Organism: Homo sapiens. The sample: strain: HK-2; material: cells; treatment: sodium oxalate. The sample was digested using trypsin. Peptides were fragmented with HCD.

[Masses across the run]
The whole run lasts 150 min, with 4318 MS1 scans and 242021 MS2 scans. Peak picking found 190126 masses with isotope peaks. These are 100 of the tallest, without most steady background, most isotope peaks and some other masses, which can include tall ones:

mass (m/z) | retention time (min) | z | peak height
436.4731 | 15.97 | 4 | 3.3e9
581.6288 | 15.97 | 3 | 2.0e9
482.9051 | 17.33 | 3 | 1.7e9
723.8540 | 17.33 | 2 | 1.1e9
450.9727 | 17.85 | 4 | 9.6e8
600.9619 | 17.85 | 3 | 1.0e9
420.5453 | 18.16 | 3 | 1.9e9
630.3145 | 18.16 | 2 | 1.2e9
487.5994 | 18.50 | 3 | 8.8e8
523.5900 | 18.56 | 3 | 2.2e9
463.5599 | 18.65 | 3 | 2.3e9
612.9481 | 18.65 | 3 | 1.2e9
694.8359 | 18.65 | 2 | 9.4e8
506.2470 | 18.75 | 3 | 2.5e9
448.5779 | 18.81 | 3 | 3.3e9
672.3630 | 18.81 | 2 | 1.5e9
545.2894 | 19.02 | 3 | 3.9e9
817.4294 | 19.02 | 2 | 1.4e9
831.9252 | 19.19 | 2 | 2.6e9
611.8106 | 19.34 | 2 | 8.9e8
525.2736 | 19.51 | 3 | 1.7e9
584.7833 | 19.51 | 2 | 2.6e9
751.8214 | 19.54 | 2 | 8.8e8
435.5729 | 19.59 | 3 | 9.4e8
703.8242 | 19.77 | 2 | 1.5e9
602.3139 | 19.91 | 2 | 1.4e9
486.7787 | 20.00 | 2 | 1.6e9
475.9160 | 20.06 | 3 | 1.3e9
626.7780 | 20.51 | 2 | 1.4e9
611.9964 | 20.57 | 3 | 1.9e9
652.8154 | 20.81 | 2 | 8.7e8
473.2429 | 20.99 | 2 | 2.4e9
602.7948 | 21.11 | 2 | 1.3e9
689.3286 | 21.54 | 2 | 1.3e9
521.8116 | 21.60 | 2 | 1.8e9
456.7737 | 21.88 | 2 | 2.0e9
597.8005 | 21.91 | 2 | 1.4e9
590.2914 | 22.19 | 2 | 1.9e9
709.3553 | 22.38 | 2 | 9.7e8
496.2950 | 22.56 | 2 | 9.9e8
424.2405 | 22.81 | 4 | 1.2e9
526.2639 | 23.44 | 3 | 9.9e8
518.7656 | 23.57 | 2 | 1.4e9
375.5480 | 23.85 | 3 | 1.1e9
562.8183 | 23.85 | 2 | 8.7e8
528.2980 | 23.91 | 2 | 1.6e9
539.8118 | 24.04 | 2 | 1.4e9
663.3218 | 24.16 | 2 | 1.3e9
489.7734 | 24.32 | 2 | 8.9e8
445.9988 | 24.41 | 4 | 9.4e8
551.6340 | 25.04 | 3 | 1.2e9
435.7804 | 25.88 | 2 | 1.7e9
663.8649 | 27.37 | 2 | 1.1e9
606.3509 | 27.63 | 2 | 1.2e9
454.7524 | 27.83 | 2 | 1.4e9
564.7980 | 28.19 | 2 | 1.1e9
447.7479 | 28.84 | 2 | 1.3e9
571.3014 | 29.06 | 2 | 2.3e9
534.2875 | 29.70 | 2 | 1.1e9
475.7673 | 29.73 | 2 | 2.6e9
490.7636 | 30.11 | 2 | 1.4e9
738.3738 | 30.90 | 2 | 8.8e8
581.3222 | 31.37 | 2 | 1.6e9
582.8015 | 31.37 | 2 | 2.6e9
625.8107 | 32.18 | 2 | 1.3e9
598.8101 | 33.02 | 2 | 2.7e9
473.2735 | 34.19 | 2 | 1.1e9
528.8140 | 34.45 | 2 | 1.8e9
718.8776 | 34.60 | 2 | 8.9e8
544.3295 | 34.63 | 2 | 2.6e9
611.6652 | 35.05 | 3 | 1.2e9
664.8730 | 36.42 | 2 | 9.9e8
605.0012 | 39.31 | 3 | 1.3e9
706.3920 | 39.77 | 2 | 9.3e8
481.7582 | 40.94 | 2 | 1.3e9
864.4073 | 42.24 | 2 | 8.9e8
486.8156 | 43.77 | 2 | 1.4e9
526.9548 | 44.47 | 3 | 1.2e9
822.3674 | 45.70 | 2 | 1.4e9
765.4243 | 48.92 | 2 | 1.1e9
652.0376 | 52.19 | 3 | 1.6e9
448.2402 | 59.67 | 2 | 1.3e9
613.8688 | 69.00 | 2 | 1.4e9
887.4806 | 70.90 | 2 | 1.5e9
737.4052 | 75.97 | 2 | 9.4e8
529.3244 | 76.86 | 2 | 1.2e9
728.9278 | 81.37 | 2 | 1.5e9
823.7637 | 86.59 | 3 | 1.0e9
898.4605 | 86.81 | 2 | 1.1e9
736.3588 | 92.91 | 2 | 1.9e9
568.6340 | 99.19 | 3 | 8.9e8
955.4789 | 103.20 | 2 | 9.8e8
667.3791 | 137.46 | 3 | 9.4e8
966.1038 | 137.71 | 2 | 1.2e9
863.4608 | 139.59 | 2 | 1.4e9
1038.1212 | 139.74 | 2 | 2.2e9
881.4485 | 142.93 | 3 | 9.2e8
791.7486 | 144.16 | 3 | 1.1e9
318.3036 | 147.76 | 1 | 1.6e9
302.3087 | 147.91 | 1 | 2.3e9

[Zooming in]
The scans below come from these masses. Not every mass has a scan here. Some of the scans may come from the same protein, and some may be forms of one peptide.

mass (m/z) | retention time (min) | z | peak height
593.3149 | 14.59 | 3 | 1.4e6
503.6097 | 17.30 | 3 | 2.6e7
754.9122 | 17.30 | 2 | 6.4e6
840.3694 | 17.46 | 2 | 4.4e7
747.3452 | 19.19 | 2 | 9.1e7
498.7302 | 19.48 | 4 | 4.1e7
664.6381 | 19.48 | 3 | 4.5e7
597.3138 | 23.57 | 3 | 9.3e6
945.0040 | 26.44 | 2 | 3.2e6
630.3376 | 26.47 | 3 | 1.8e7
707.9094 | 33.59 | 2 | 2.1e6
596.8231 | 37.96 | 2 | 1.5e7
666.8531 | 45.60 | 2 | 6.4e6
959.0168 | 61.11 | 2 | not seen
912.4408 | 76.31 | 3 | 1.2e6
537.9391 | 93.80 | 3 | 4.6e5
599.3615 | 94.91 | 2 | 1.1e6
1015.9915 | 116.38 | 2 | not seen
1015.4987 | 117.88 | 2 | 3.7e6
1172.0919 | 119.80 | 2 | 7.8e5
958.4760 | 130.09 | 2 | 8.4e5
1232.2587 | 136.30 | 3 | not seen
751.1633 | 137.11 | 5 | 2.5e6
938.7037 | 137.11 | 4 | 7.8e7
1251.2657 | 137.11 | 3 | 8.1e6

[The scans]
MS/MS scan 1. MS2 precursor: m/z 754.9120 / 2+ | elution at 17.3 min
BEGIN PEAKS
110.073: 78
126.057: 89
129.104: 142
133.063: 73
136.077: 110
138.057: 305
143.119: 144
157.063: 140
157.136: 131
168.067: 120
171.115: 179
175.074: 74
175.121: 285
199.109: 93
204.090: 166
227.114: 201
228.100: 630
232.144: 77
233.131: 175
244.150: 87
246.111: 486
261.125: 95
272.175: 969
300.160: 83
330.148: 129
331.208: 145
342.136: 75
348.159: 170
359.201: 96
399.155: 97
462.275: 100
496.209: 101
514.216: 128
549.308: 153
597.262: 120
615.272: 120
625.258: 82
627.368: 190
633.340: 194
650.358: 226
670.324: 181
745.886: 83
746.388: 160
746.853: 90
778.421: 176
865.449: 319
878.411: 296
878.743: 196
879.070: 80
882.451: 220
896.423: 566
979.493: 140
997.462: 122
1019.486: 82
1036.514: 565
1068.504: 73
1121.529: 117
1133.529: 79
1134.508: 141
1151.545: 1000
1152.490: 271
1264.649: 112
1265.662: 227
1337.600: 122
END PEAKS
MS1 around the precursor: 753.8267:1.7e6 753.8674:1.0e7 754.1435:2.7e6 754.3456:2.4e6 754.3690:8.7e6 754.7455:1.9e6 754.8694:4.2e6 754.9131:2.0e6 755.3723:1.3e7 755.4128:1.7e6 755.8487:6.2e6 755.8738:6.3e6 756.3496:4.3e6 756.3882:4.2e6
Explained peaks: 175.121 y1 +R; 627.368 y5; 1265.662 y12; 633.340 y12++; 882.451 b9; 979.493 b10 +P; 227.114 b2-NH3; 745.886 parent-H2O++; 746.388 parent-NH3++
First choice: SRPGAQGVEPQNLR, uncertain
Source protein: Transcriptional repressor p66-beta (GATAD2B, Q8WXI9), if the peptide is right

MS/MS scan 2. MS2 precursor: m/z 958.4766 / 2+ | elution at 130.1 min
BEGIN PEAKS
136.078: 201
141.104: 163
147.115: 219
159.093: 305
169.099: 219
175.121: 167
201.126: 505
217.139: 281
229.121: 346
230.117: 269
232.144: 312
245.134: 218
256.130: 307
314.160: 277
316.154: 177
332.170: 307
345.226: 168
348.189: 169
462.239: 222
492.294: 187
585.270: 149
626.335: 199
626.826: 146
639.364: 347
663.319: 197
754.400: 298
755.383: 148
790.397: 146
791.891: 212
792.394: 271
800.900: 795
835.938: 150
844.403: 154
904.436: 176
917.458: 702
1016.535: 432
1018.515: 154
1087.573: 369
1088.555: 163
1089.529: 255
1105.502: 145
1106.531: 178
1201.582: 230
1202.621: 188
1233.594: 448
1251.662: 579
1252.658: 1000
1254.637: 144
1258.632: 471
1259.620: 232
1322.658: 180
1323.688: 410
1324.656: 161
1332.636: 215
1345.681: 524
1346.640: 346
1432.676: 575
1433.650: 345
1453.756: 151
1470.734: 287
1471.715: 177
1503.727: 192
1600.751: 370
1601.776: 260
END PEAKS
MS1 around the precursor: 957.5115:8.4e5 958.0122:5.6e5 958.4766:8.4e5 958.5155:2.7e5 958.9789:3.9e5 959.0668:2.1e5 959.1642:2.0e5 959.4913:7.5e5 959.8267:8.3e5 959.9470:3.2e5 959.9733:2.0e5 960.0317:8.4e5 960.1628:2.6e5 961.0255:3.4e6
Explained peaks: 175.121 y1 +R; 232.144 y2 +G; 345.226 y3 +I; 492.294 y4 +F; 639.364 y5 +F; 754.400 y6 +D; 917.458 y7 +Y; 1016.535 y8 +V; 1087.573 y9 +A; 1201.582 y10 +N; 1258.632 y11 +G; 1345.681 y12 +S; 1432.676 y13 +S; 1503.727 y14 +A; 1600.751 y15 +P; 800.900 y15++; 844.403 y16++ +S; 229.121 b2 +DL; 316.154 b3 +S; 791.891 y15-H2O++; 792.394 y15-NH3++; 201.126 a2; 256.130 int(SPA); 136.078 Imm-Y
First choice: DLSPASSGNAVYDFFIGR, secure
Source protein: Delta(14)-sterol reductase LBR (LBR, Q14739)

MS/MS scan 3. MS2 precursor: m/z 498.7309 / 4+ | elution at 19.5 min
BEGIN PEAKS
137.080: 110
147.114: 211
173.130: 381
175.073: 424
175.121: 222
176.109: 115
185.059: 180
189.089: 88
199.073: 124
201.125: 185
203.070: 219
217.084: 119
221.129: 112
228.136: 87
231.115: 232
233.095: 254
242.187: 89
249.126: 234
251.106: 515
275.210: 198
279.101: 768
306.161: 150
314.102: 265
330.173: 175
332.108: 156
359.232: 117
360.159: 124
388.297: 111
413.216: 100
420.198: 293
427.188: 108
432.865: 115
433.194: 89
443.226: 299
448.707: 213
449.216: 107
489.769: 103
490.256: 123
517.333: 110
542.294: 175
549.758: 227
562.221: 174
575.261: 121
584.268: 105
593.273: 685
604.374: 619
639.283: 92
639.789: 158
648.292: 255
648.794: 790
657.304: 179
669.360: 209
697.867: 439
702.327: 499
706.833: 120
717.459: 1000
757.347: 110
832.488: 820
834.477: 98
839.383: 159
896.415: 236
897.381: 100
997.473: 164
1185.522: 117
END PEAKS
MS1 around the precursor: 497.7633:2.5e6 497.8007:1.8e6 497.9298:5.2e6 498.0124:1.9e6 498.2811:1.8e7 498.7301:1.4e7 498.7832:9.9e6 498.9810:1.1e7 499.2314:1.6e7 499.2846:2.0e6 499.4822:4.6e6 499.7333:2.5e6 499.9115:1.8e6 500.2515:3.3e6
Explained peaks: 175.121 y1 +R; 306.161 y2 +M; 443.226 y3 +H; 542.294 y4 +V; 702.327 y5 +C(cam); 839.383 y6 +H; 420.198 y6++; 896.415 y7 +G; 448.707 y7++; 997.473 y8 +T; 549.758 y9++ +T; 1185.522 y10 +S; 593.273 y10++; 657.304 y11++ +Q; 706.833 y12++ +V; 757.347 y13++ +T; 203.070 b2 +DS; 332.108 b3 +E; 584.268 y10-H2O++; 648.292 y11-H2O++; 648.794 y11-NH3++; 185.059 b2-H2O; 314.102 b3-H2O; 562.221 b5-H2O; 175.073 a2; 173.130 int(TV-CO); 189.089 int(ST); 199.073 int(SE-H2O); 201.125 int(TV); 217.084 int(SE); 221.129 int(FT-CO); 228.136 int(VQ); 231.115 int(FT-H2O); 249.126 int(FT)
First choice: DSEFTVQSTTGHC(cam)VHMR, secure
Source protein: Heterogeneous nuclear ribonucleoprotein F (HNRNPF, P52597)

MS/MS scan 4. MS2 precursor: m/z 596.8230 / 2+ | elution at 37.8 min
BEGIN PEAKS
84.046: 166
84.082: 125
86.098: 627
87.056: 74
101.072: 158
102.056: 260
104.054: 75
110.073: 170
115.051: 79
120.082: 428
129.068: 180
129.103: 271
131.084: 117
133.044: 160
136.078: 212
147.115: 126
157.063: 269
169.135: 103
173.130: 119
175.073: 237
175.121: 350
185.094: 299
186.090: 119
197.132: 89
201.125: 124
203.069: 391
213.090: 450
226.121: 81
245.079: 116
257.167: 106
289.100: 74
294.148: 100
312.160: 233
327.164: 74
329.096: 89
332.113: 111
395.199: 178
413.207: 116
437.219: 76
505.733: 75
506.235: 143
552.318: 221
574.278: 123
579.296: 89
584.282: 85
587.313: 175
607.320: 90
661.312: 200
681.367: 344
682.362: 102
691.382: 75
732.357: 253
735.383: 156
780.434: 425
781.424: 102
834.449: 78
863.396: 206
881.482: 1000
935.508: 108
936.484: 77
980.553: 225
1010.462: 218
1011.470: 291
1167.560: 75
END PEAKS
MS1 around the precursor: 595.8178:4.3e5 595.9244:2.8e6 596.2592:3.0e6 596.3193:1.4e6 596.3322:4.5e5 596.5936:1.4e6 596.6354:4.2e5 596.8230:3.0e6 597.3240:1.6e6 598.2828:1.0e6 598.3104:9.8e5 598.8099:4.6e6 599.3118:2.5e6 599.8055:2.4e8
Explained peaks: 175.121 y1 +R; 552.318 y4 +YIT; 681.367 y5 +E; 780.434 y6 +V; 881.482 y7 +T; 980.553 y8 +V; 213.090 b2 +DP; 312.160 b3 +V; 413.207 b4 +T; 294.148 b3-H2O; 395.199 b4-H2O; 185.094 a2; 84.046 Imm-E-H2O; 86.098 Imm-L/I; 102.056 Imm-E; 136.078 Imm-Y
First choice: DPVTVEYITR, secure
Source protein: Proteasome subunit alpha type-7 (PSMA7, O14818) (or a close relative)

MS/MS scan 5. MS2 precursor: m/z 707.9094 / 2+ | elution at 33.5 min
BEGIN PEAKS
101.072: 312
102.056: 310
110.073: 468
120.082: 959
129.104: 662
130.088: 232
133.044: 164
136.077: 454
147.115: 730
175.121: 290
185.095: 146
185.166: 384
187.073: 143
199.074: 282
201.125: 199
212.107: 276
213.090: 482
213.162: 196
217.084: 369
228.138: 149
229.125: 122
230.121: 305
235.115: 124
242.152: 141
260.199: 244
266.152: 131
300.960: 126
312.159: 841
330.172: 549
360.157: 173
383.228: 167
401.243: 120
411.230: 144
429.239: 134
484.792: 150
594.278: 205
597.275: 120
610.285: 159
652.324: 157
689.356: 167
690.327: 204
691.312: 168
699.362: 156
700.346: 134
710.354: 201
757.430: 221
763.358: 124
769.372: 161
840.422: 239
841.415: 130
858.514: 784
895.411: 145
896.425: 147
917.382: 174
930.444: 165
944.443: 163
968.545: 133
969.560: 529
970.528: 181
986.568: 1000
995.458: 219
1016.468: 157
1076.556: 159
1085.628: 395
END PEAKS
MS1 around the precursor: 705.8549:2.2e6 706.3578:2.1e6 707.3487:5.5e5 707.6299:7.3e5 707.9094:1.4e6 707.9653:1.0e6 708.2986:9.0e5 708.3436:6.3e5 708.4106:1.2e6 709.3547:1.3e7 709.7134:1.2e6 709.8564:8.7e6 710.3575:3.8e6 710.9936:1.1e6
Explained peaks: 147.115 y1 +K; 260.199 y2 +I; 858.514 y7; 986.568 y8 +Q; 1085.628 y9 +V; 217.084 b2 +ES; 330.172 b3 +L; 429.239 b4 +V; 129.104 y1-H2O; 130.088 y1-NH3; 968.545 y8-H2O; 969.560 y8-NH3; 484.792 y8-H2O++; 199.074 b2-H2O; 312.159 b3-H2O; 411.230 b4-H2O; 769.372 b7-NH3; 102.056 a1; 401.243 a4; 101.072 Imm-Q
First choice: ESLVQTQQQLIK, secure
Source protein: Sorting nexin-2 (SNX2, O60749)

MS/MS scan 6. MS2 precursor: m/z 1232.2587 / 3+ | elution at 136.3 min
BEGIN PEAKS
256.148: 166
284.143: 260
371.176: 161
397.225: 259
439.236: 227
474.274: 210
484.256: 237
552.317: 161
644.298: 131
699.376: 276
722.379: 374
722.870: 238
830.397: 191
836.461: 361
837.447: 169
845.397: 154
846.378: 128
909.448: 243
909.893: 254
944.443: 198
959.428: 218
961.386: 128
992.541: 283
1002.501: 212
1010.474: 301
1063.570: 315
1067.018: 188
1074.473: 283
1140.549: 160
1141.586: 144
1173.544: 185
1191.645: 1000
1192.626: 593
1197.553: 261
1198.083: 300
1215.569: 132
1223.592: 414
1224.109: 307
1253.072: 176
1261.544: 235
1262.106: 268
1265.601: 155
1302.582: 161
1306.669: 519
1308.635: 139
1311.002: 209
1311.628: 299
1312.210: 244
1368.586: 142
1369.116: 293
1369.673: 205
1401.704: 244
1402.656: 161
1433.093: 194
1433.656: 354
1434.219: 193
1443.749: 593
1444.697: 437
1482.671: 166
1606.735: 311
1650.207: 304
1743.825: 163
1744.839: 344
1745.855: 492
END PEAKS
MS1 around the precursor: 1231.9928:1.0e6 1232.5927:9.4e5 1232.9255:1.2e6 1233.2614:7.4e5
Explained peaks: 439.236 y3 +YTR; 552.317 y4 +I; 699.376 y5 +F; 836.461 y6 +H; 992.541 y8 +GV; 1063.570 y9 +A; 1191.645 y11 +GA; 1306.669 y12 +D; 1443.749 y13 +H; 909.448 y16++ +C(cam)TI; 1010.474 y18++ +SD; 1067.018 y19++ +L; 1140.549 y20++ +F; 1197.553 y21++ +N; 1482.671 y26++; 397.225 b3 +LPW; 484.256 b4 +S; 644.298 b5 +C(cam); 830.397 b7 +SV; 959.428 b8 +E; 1074.473 b9 +D; 1173.544 b10 +V; 1253.072 y22-NH3++; 1744.839 b15-H2O; 371.176 int(PWS); 1745.855 b15-H2O iso1
First choice: LPWSC(cam)SVEDVQNFLSDC(cam)TIHDGAAGVHFIYTR, secure
Source protein: Heterogeneous nuclear ribonucleoprotein F (HNRNPF, P52597)

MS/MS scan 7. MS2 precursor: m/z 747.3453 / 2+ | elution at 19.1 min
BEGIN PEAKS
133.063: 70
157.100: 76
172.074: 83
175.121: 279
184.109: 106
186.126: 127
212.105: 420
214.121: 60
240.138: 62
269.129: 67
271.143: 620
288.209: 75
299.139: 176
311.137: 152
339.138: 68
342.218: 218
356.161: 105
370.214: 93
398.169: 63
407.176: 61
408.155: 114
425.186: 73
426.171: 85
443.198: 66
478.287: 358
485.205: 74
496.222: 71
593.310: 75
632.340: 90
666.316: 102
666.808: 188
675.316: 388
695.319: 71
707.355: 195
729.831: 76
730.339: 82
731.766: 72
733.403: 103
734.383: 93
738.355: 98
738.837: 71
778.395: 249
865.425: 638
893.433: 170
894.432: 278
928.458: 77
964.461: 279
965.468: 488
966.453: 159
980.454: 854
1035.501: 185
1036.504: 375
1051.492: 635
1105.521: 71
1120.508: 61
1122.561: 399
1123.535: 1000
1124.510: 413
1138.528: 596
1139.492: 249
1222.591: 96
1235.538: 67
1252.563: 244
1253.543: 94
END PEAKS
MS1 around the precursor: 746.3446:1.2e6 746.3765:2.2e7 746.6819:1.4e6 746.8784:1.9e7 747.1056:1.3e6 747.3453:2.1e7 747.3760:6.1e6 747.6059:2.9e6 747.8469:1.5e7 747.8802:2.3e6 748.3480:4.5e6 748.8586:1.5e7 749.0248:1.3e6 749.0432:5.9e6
Explained peaks: 175.121 y1 +R; 478.287 y4 +GFV; 593.310 y5 +D; 707.355 y6 +N; 778.395 y7 +A; 865.425 y8 +S; 980.454 y9 +D; 1051.492 y10 +A; 1138.528 y11 +S; 1252.563 y12 +N; 675.316 y13++ +P; 356.161 b4; 443.198 b5 +S; 1120.508 y11-H2O; 1235.538 y12-NH3; 666.316 y13-H2O++; 666.808 y13-NH3++; 695.319 y14-NH3++; 339.138 b4-NH3; 425.186 b5-H2O; 426.171 b5-NH3; 496.222 b6-H2O; 214.121 a3; 738.837 parent-NH3++; 269.129 int(GPN); 299.139 int(PNS); 485.205 int(PNSAD)
First choice: SGPNSADSANDGFVR, secure
Source protein: Heterogeneous nuclear ribonucleoprotein F (HNRNPF, P52597)

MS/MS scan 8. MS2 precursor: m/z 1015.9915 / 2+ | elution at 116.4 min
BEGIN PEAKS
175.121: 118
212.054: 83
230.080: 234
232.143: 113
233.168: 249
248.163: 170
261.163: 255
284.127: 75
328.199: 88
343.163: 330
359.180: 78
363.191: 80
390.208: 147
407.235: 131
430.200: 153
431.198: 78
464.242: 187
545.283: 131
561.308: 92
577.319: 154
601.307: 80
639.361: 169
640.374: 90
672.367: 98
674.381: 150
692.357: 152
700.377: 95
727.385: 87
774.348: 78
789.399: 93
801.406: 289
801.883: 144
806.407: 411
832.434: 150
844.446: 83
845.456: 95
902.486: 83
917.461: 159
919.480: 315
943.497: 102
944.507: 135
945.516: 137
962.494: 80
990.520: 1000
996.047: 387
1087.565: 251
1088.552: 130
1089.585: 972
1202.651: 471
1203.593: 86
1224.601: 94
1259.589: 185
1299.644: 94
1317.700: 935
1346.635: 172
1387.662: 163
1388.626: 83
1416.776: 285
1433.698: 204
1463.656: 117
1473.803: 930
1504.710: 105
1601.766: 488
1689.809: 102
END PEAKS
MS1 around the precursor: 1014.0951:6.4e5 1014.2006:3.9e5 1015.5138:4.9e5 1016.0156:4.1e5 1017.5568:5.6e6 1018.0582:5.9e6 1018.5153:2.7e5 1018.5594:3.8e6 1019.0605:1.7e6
Against scan 2, this peptide measures about 115.03 Da heavier. Shared peaks include scan 2's y1, y2, y5, y7 and y9.
Explained peaks: 175.121 y1 +R; 232.143 y2 +G; 639.361 y5 +FFI; 917.461 y7 +YD; 1087.565 y9 +AV; 1259.589 y11 +GN(deam); 1346.635 y12 +S; 1433.698 y13 +S; 1504.710 y14 +A; 1601.766 y15 +P; 230.080 b2 +ND; 343.163 b3 +L; 430.200 b4 +S; 328.199 y3-NH3
First choice: NDLSPASSGN(deam)AVYDFFIGR, probable
Source protein: Delta(14)-sterol reductase LBR (LBR, Q14739)

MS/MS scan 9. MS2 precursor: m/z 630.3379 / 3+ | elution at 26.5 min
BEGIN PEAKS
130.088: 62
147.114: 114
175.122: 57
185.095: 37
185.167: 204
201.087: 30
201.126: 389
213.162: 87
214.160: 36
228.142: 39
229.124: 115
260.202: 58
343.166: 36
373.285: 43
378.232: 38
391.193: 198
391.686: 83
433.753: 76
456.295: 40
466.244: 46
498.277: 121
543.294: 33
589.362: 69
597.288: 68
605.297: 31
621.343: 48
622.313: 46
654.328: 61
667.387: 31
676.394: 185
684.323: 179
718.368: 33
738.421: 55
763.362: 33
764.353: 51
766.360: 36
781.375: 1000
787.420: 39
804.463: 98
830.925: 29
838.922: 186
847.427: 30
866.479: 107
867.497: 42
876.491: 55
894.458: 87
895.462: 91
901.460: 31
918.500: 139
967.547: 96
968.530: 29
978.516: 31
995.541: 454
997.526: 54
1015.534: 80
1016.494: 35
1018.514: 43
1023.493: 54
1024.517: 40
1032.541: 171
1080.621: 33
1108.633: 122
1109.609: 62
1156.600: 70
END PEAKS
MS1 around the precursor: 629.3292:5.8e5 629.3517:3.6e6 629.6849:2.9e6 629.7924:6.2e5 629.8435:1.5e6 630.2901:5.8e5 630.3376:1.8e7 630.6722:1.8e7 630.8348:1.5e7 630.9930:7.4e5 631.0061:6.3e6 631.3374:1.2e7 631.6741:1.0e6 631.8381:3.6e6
Explained peaks: 175.122 y1 +R; 466.244 y3 +YQ; 597.288 y4 +M; 684.323 y5 +S; 781.375 y6 +P; 391.193 y6++; 894.458 y7 +L; 1023.493 y8 +E; 838.922 y14++; 895.462 y15++ +L; 213.162 b2 +VL; 456.295 b4 +SR; 667.387 b6 +PN; 738.421 b7 +A; 866.479 b8 +Q; 433.753 b8++; 995.541 b9 +E; 498.277 b9++; 1108.633 b10 +L; 763.362 y6-H2O; 764.353 y6-NH3; 978.516 b9-NH3; 185.167 a2; 967.547 a9; 1080.621 a10; 185.095 int(PS); 201.126 int(LS)
First choice: VLSRPNAQELPSMYQR, secure
Source protein: Prohibitin-2 (PHB2, Q99623)

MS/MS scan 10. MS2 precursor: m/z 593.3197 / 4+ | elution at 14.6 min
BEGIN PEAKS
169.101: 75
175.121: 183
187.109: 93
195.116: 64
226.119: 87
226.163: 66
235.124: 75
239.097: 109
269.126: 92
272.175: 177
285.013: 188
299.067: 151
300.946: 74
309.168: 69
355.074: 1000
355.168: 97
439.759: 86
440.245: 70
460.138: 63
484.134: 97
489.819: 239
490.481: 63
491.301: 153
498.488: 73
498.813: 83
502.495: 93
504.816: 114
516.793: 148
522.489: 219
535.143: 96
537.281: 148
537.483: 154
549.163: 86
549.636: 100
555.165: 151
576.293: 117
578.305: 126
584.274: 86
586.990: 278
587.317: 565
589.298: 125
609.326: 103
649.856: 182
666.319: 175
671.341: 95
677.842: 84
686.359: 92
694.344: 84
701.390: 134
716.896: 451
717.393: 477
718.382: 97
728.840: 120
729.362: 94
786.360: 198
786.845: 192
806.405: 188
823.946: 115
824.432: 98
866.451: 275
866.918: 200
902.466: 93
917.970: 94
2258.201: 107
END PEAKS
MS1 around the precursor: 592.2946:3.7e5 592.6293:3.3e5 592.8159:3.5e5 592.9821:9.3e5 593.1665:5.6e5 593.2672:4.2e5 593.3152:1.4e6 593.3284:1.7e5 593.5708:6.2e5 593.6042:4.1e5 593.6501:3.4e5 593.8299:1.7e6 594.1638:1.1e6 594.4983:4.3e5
Explained peaks: nothing assigned
First choice: no reliable match

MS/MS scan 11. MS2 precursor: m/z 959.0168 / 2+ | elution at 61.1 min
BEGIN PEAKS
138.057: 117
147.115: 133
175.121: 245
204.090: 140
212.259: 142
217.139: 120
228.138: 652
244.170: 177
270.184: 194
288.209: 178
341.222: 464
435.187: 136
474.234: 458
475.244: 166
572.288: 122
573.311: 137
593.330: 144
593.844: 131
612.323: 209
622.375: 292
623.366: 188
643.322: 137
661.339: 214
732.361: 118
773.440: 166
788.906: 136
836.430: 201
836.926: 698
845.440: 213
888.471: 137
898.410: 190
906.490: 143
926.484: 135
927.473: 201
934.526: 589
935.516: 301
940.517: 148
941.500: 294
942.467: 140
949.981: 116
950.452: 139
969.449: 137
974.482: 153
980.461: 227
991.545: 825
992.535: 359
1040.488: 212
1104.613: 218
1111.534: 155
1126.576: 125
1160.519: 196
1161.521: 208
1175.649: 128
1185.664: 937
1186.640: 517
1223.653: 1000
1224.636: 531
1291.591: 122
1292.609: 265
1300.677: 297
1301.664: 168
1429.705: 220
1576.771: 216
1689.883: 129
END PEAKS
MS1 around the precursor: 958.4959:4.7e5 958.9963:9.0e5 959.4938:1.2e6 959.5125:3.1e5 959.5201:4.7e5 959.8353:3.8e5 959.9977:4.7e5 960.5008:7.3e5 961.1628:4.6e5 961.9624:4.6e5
Explained peaks: 175.121 y1 +R; 288.209 y2 +I; 773.440 y6; 888.471 y7 +D; 1185.664 y10 +PTV; 593.330 y10++; 1300.677 y11 +D; 1429.705 y12 +E; 1576.771 y13 +F; 788.906 y13++; 1689.883 y14 +L; 845.440 y14++; 228.138 b2 +VQ; 341.222 b3 +L; 732.361 b6 +FED; 836.430 y14-H2O++; 836.926 y14-NH3++; 949.981 parent-H2O++
First choice: VQLFEDPTVDKEVEIR, secure
Source protein: CDK-activating kinase assembly factor MAT1 (MNAT1, P51948)

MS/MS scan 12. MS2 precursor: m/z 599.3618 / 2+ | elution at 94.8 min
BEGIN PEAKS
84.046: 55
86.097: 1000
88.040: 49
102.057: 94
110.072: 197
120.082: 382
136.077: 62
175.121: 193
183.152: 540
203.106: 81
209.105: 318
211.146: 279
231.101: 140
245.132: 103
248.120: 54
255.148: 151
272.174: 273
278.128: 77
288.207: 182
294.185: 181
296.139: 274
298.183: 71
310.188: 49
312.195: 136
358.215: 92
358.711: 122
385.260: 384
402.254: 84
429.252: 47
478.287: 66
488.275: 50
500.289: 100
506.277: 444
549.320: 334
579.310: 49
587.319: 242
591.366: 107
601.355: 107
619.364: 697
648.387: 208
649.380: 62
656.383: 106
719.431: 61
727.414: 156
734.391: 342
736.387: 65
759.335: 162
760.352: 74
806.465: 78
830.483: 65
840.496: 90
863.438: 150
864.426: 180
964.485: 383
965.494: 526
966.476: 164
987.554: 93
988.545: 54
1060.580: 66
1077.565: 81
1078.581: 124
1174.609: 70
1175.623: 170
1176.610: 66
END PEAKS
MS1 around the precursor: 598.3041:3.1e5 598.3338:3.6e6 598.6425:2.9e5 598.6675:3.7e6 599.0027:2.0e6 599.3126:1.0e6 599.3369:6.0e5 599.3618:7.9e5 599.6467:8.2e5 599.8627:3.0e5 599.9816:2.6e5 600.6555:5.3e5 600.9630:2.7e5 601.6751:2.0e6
Explained peaks: 175.121 y1 +R; 288.207 y2 +I; 656.383 y6; 727.414 y7 +A; 840.496 y8 +I; 987.554 y9 +F; 211.146 b2 +LP; 358.215 b3 +F; 183.152 a2; 429.252 int(PFIA); 86.097 Imm-L/I; 88.040 Imm-D; 120.082 Imm-F
First choice: LPFIAGPVDIR, favoured
Source protein: RNA-binding protein 12B (RBM12B, Q8IXT5), if the peptide is right

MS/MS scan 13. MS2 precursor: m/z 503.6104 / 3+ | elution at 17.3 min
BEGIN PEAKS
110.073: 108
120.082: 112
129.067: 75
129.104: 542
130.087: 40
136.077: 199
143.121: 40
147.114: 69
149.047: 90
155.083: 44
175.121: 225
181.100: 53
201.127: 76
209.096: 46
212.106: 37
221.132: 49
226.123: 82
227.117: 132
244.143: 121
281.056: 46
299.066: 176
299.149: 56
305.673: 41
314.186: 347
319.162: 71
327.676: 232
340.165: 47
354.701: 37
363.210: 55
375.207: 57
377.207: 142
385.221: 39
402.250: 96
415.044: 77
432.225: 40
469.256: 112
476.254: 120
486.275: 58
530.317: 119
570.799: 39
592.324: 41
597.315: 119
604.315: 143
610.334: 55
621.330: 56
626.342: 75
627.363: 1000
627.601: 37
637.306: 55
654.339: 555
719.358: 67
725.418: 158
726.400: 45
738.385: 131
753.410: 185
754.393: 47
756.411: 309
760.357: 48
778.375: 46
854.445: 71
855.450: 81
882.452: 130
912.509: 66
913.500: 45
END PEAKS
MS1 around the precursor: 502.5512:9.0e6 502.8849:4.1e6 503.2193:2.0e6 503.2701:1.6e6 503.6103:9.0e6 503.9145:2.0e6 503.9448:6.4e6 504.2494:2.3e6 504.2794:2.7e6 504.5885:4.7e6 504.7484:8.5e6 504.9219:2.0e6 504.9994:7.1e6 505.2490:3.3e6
Explained peaks: 175.121 y1 +R; 402.250 y3 +NL; 530.317 y4 +Q; 627.363 y5 +P; 314.186 y5++; 756.411 y6 +E; 912.509 y8 +GV; 244.143 b2 +SR; 469.256 b5 +PGA; 597.315 b6 +Q; 654.339 b7 +G; 327.676 b7++; 753.410 b8 +V; 377.207 b8++; 882.452 b9 +E; 385.221 y3-NH3; 610.334 y5-NH3; 305.673 y5-NH3++; 227.117 b2-NH3; 226.123 b5-H2O++; 637.306 b7-NH3; 319.162 b7-NH3++; 626.342 a7; 725.418 a8; 129.067 int(GA); 155.083 int(PG); 340.165 int(PQN)
First choice: SRPGAQGVEPQNLR, secure
Source protein: Transcriptional repressor p66-beta (GATAD2B, Q8WXI9)

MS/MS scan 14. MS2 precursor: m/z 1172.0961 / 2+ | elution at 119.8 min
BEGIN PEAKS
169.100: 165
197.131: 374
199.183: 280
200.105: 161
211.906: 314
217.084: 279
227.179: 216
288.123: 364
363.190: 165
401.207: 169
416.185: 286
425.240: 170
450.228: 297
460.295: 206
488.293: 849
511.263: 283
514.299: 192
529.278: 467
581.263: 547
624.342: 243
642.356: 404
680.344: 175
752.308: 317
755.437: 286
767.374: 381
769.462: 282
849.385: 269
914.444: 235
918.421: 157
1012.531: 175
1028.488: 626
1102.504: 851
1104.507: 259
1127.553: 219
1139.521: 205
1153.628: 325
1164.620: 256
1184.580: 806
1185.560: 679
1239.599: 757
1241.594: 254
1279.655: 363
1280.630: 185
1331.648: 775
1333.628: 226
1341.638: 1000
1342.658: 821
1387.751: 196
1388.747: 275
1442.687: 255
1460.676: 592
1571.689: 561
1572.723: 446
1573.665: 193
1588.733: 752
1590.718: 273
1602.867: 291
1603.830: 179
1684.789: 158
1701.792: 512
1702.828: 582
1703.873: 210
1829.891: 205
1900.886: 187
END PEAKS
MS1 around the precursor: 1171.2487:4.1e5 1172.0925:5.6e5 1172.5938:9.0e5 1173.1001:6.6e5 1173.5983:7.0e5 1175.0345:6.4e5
Explained peaks: 363.190 y3 +SEK; 450.228 y4 +S; 581.263 y5 +M; 680.344 y6 +V; 767.374 y7 +S; 914.444 y8 +F; 1028.488 y9 +N; 1127.553 y10 +V; 1184.580 y11 +G; 1331.648 y12 +F; 1460.676 y13 +E; 1588.733 y14 +Q; 1701.792 y15 +I; 1829.891 y16 +Q; 1900.886 y17 +A; 227.179 b2 +LI; 514.299 b5 +SEA; 642.356 b6 +Q; 755.437 b7 +I; 1012.531 b9 +QE; 1442.687 y13-H2O; 1571.689 y14-NH3; 1684.789 y15-NH3; 425.240 b4-H2O; 624.342 b6-H2O; 199.183 a2; 288.123 int(SEA); 401.207 int(ISEA); 416.185 int(SEAQ)
First choice: LISEAQIQEFGVNFSVMSSEK, secure
Source protein: RNA-binding protein 12B (RBM12B, Q8IXT5)

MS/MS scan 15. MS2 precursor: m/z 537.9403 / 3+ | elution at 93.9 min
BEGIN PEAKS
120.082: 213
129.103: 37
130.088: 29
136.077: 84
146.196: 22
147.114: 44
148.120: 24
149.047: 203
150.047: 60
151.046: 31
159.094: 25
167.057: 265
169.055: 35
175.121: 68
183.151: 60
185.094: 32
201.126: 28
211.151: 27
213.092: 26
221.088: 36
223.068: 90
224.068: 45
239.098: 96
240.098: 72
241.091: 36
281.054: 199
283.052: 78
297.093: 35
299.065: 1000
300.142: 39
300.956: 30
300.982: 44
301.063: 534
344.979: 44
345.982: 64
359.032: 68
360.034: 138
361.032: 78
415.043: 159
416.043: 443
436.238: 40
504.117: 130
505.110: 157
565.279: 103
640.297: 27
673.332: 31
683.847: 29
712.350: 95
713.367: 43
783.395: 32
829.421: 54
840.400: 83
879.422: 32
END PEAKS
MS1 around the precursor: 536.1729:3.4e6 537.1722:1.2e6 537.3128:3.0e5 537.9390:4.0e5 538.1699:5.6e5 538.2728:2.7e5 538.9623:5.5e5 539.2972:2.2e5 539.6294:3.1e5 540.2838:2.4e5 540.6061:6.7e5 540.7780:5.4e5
Explained peaks: 175.121 y1 +R; 436.238 y3 +NF; 565.279 y4 +E; 712.350 y5 +F; 783.395 y6 +A; 840.400 y7 +G; 213.092 b2 +DP; 673.332 b6; 829.421 b8 +VG; 185.094 a2; 120.082 Imm-F; 136.077 Imm-Y
First choice: DPPIYSVGAFENFR, probable
Source protein: RNA-binding protein 12B (RBM12B, Q8IXT5)

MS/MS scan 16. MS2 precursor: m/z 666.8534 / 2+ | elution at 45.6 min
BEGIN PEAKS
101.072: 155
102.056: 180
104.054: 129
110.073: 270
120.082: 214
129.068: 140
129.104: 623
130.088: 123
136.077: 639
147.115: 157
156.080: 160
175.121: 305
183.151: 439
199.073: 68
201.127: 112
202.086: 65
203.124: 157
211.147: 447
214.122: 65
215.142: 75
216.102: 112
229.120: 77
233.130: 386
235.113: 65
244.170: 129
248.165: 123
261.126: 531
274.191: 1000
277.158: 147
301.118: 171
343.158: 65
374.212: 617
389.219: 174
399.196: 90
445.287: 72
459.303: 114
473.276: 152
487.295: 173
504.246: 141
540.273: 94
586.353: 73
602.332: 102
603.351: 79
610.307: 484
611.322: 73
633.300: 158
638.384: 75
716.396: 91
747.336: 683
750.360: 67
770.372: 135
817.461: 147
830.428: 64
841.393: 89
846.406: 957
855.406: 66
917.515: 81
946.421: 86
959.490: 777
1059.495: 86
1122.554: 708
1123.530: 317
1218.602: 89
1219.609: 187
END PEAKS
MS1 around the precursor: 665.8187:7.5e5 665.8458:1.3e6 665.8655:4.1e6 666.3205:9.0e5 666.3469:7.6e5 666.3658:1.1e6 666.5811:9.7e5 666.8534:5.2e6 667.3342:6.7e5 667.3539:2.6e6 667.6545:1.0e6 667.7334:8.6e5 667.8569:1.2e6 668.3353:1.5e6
Explained peaks: 175.121 y1 +R; 274.191 y2 +V; 389.219 y3 +D; 504.246 y4 +D; 747.336 y6 +NE; 846.406 y7 +V; 959.490 y8 +L; 1122.554 y9 +Y; 1219.609 y10 +P; 610.307 y10++; 211.147 b2 +LP; 374.212 b3 +Y; 487.295 b4 +L; 183.151 a2; 459.303 a4; 214.122 int(VN); 233.130 int(PY-CO); 261.126 int(PY); 277.158 int(YL); 102.056 Imm-E; 136.077 Imm-Y
First choice: LPYLVNEDDVR, secure
Source protein: RNA-binding protein 12B (RBM12B, Q8IXT5)

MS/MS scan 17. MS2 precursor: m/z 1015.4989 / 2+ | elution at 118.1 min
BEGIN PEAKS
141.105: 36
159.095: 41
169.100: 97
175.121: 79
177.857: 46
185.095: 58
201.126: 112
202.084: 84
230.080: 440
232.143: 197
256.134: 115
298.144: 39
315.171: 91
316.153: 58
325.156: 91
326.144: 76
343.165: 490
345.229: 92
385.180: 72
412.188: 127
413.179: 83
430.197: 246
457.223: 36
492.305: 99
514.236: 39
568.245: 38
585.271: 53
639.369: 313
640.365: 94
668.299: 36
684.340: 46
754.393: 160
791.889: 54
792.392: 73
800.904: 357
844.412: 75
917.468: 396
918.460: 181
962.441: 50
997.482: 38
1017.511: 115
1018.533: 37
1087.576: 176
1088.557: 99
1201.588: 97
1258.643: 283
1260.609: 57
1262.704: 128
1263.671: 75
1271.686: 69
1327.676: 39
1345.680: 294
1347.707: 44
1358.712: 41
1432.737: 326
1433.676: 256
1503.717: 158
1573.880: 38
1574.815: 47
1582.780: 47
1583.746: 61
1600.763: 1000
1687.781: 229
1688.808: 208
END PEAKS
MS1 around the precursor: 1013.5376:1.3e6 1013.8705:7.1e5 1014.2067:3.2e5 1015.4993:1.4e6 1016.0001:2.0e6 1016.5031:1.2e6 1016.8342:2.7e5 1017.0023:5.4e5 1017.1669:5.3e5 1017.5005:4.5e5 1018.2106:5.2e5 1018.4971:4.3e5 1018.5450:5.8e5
Compared with scan 8, this peptide measures about 0.99 Da lighter. The peaks in common include scan 8's b2, b3, b4, y1, y2, y5, y7 and y9. Moved by the same mass: scan 8's y14 to 1503.717, y15 to 1600.763.
Explained peaks: 175.121 y1 +R; 232.143 y2 +G; 345.229 y3 +I; 492.305 y4 +F; 639.369 y5 +F; 754.393 y6 +D; 917.468 y7 +Y; 1087.576 y9 +AV; 1201.588 y10 +N; 1258.643 y11 +G; 1345.680 y12 +S; 1503.717 y14 +AS; 1600.763 y15 +P; 800.904 y15++; 1687.781 y16 +S; 844.412 y16++; 230.080 b2 +ND; 343.165 b3 +L; 430.197 b4 +S; 1327.676 y12-H2O; 1582.780 y15-H2O; 1583.746 y15-NH3; 791.889 y15-H2O++; 792.392 y15-NH3++; 325.156 b3-H2O; 326.144 b3-NH3; 412.188 b4-H2O; 413.179 b4-NH3; 668.299 b7-NH3; 202.084 a2; 315.171 a3; 141.105 int(PA-CO); 169.100 int(PA); 185.095 int(SP); 201.126 int(LS); 256.134 int(SPA); 298.144 int(DLS-H2O); 316.153 int(DLS); 514.236 int(PASSGN)
First choice: NDLSPASSGNAVYDFFIGR, secure
Source protein: Delta(14)-sterol reductase LBR (LBR, Q14739)

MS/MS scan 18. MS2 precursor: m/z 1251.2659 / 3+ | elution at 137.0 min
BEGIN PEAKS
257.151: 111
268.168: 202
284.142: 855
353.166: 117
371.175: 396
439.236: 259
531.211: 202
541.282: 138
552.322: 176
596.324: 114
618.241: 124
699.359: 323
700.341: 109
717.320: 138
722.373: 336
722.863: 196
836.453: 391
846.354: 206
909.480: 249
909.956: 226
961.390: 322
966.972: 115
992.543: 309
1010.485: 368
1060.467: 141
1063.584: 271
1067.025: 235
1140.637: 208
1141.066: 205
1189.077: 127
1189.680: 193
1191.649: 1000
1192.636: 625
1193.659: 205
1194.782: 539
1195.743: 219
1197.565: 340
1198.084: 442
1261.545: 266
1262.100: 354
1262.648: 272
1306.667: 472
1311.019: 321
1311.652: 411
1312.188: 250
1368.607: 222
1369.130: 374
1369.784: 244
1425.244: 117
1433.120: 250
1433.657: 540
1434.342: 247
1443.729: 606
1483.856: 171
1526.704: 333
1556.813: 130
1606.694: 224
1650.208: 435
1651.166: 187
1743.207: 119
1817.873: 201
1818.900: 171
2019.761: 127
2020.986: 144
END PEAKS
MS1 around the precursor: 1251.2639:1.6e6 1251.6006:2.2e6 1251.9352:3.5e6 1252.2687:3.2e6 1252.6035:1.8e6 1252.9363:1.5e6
Against scan 6, the neutral mass is about 57.02 Da heavier. Shared peaks include scan 6's y8, y9, y11, y12, y13, y18++, y19++ and y21++. Shifted by that mass: scan 6's b4 to 541.282 (b5 here).
Explained peaks: 439.236 y3 +YTR; 552.322 y4 +I; 836.453 y6 +HF; 992.543 y8 +GV; 1063.584 y9 +A; 1191.649 y11 +GA; 596.324 y11++; 1306.667 y12 +D; 1443.729 y13 +H; 722.373 y13++; 1556.813 y14 +I; 1817.873 y16 +C(cam)T; 966.972 y17++ +D; 1010.485 y18++ +S; 1067.025 y19++ +L; 1197.565 y21++ +NF; 268.168 b3 +GLP; 541.282 b5 +WS; 1189.077 y21-NH3++; 353.166 int(PWS-H2O); 371.175 int(PWS); 531.211 int(PWSC(cam)); 618.241 int(PWSC(cam)S)
First choice: GLPWSC(cam)SVEDVQNFLSDC(cam)TIHDGAAGVHFIYTR, secure
Source protein: Heterogeneous nuclear ribonucleoprotein F (HNRNPF, P52597)

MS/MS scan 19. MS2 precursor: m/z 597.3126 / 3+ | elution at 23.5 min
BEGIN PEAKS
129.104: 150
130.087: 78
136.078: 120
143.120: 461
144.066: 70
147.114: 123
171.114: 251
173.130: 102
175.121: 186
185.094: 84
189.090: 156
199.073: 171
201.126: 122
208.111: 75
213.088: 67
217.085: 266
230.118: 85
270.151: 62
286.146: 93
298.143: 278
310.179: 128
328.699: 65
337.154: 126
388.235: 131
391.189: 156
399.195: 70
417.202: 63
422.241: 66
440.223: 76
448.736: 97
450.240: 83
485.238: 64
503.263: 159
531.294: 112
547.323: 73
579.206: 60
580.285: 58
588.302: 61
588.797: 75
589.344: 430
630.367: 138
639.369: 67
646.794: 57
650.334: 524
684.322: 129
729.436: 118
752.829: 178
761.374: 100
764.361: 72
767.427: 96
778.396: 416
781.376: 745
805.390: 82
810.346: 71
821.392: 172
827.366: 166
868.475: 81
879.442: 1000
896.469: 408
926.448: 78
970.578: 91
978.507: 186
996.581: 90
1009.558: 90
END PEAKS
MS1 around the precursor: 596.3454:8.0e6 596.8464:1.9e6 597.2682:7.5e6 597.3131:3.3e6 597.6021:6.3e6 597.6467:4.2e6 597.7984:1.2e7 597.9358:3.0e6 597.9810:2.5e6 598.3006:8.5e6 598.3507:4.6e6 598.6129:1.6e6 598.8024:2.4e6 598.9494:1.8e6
Relative to scan 9, the neutral mass is about 99.08 Da lighter. Recurring here: scan 9's y1, y5, y6 and y6++. Moved by the same mass, divided by the ion's charge: scan 9's b9 to 896.469 (b8 here), b9++ to 448.736 (b8++ here), b10 to 1009.558 (b9 here).
Explained peaks: 175.121 y1 +R; 684.322 y5; 781.376 y6 +P; 391.189 y6++; 201.126 b2 +LS; 639.369 b6; 767.427 b7 +Q; 896.469 b8 +E; 448.736 b8++; 1009.558 b9 +L; 879.442 b8-NH3; 440.223 b8-NH3++; 173.130 a2; 868.475 a8; 136.078 Imm-Y
First choice: LSRPNAQELPSMYQR, secure
Source protein: Prohibitin-2 (PHB2, Q99623)

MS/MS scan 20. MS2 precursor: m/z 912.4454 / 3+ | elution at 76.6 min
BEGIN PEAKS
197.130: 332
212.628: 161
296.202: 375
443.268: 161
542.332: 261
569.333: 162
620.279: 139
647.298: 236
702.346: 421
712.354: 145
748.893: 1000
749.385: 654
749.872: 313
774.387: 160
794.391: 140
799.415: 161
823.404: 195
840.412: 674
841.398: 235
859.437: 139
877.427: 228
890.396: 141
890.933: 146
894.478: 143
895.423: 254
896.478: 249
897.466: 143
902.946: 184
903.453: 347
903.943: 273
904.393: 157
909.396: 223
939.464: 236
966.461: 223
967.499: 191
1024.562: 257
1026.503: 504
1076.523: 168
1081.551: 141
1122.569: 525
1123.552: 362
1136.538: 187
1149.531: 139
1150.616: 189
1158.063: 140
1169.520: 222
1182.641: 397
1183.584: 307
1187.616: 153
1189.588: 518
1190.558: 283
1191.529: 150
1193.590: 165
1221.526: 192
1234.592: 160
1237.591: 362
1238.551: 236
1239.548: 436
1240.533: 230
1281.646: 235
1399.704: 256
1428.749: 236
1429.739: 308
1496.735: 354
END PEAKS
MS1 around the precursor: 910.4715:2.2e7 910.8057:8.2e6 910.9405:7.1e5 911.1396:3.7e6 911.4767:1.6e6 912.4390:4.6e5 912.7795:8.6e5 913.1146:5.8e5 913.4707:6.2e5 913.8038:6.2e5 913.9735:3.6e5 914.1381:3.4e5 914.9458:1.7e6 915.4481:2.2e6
Explained peaks: 712.354 y5; 840.412 y7 +GA; 939.464 y8 +V; 1026.503 y9 +S; 1189.588 y10 +Y; 1399.704 y12 +PI; 1496.735 y13 +P; 748.893 y13++; 647.298 b6; 909.396 b8 +FD; 1239.548 b11 +SKD; 620.279 b11++; 1221.526 b11-H2O; 890.396 b16-NH3++
First choice: GDHSHLFDSKDPPIYSVGAFENFR, probable
Source protein: RNA-binding protein 12B (RBM12B, Q8IXT5)

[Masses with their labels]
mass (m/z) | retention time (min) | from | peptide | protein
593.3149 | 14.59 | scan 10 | unknown | -
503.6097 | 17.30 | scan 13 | SRPGAQGVEPQNLR | GATAD2B
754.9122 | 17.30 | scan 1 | SRPGAQGVEPQNLR (only a guess) | GATAD2B, if the peptide is right
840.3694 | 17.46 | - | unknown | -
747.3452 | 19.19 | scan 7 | SGPNSADSANDGFVR | HNRNPF
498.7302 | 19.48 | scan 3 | DSEFTVQSTTGHC(cam)VHMR | HNRNPF
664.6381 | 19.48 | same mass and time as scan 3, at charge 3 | DSEFTVQSTTGHC(cam)VHMR | HNRNPF
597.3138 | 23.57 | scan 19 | LSRPNAQELPSMYQR | PHB2
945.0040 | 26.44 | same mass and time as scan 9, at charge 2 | VLSRPNAQELPSMYQR | PHB2
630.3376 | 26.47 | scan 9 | VLSRPNAQELPSMYQR | PHB2
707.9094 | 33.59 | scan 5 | ESLVQTQQQLIK | SNX2
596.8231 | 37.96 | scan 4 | DPVTVEYITR | PSMA7 (or a close relative)
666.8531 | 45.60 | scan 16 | LPYLVNEDDVR | RBM12B
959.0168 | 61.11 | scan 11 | VQLFEDPTVDKEVEIR | MNAT1
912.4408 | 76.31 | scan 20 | GDHSHLFDSKDPPIYSVGAFENFR | RBM12B
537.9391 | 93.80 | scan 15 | DPPIYSVGAFENFR | RBM12B
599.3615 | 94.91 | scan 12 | LPFIAGPVDIR (uncertain) | RBM12B, if the peptide is right
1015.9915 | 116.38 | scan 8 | NDLSPASSGN(deam)AVYDFFIGR | LBR
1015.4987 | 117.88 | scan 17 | NDLSPASSGNAVYDFFIGR | LBR
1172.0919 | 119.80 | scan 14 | LISEAQIQEFGVNFSVMSSEK | RBM12B
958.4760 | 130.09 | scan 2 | DLSPASSGNAVYDFFIGR | LBR
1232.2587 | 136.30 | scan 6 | LPWSC(cam)SVEDVQNFLSDC(cam)TIHDGAAGVHFIYTR | HNRNPF
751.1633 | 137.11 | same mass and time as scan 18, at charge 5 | GLPWSC(cam)SVEDVQNFLSDC(cam)TIHDGAAGVHFIYTR | HNRNPF
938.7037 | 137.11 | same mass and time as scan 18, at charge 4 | GLPWSC(cam)SVEDVQNFLSDC(cam)TIHDGAAGVHFIYTR | HNRNPF
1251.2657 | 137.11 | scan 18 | GLPWSC(cam)SVEDVQNFLSDC(cam)TIHDGAAGVHFIYTR | HNRNPF

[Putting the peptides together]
- Scans 2, 8 and 17: 2 peptides of Delta(14)-sterol reductase LBR (LBR, Q14739). These scans cover residues 354-372 of its 615 residues.
- Scans 3, 6, 7 and 18: 4 peptides of Heterogeneous nuclear ribonucleoprotein F (HNRNPF, P52597). These scans cover residues 17-49, 100-114 and 278-294 of its 415 residues.
- Scans 9 and 19: 2 peptides of Prohibitin-2 (PHB2, Q99623). These scans cover residues 108-123 of its 299 residues.
- Scans 14, 15, 16 and 20: 4 peptides of RNA-binding protein 12B (RBM12B, Q8IXT5). These scans cover residues 162-172, 474-494 and 505-528 of its 1001 residues. Scan 12 may belong here too.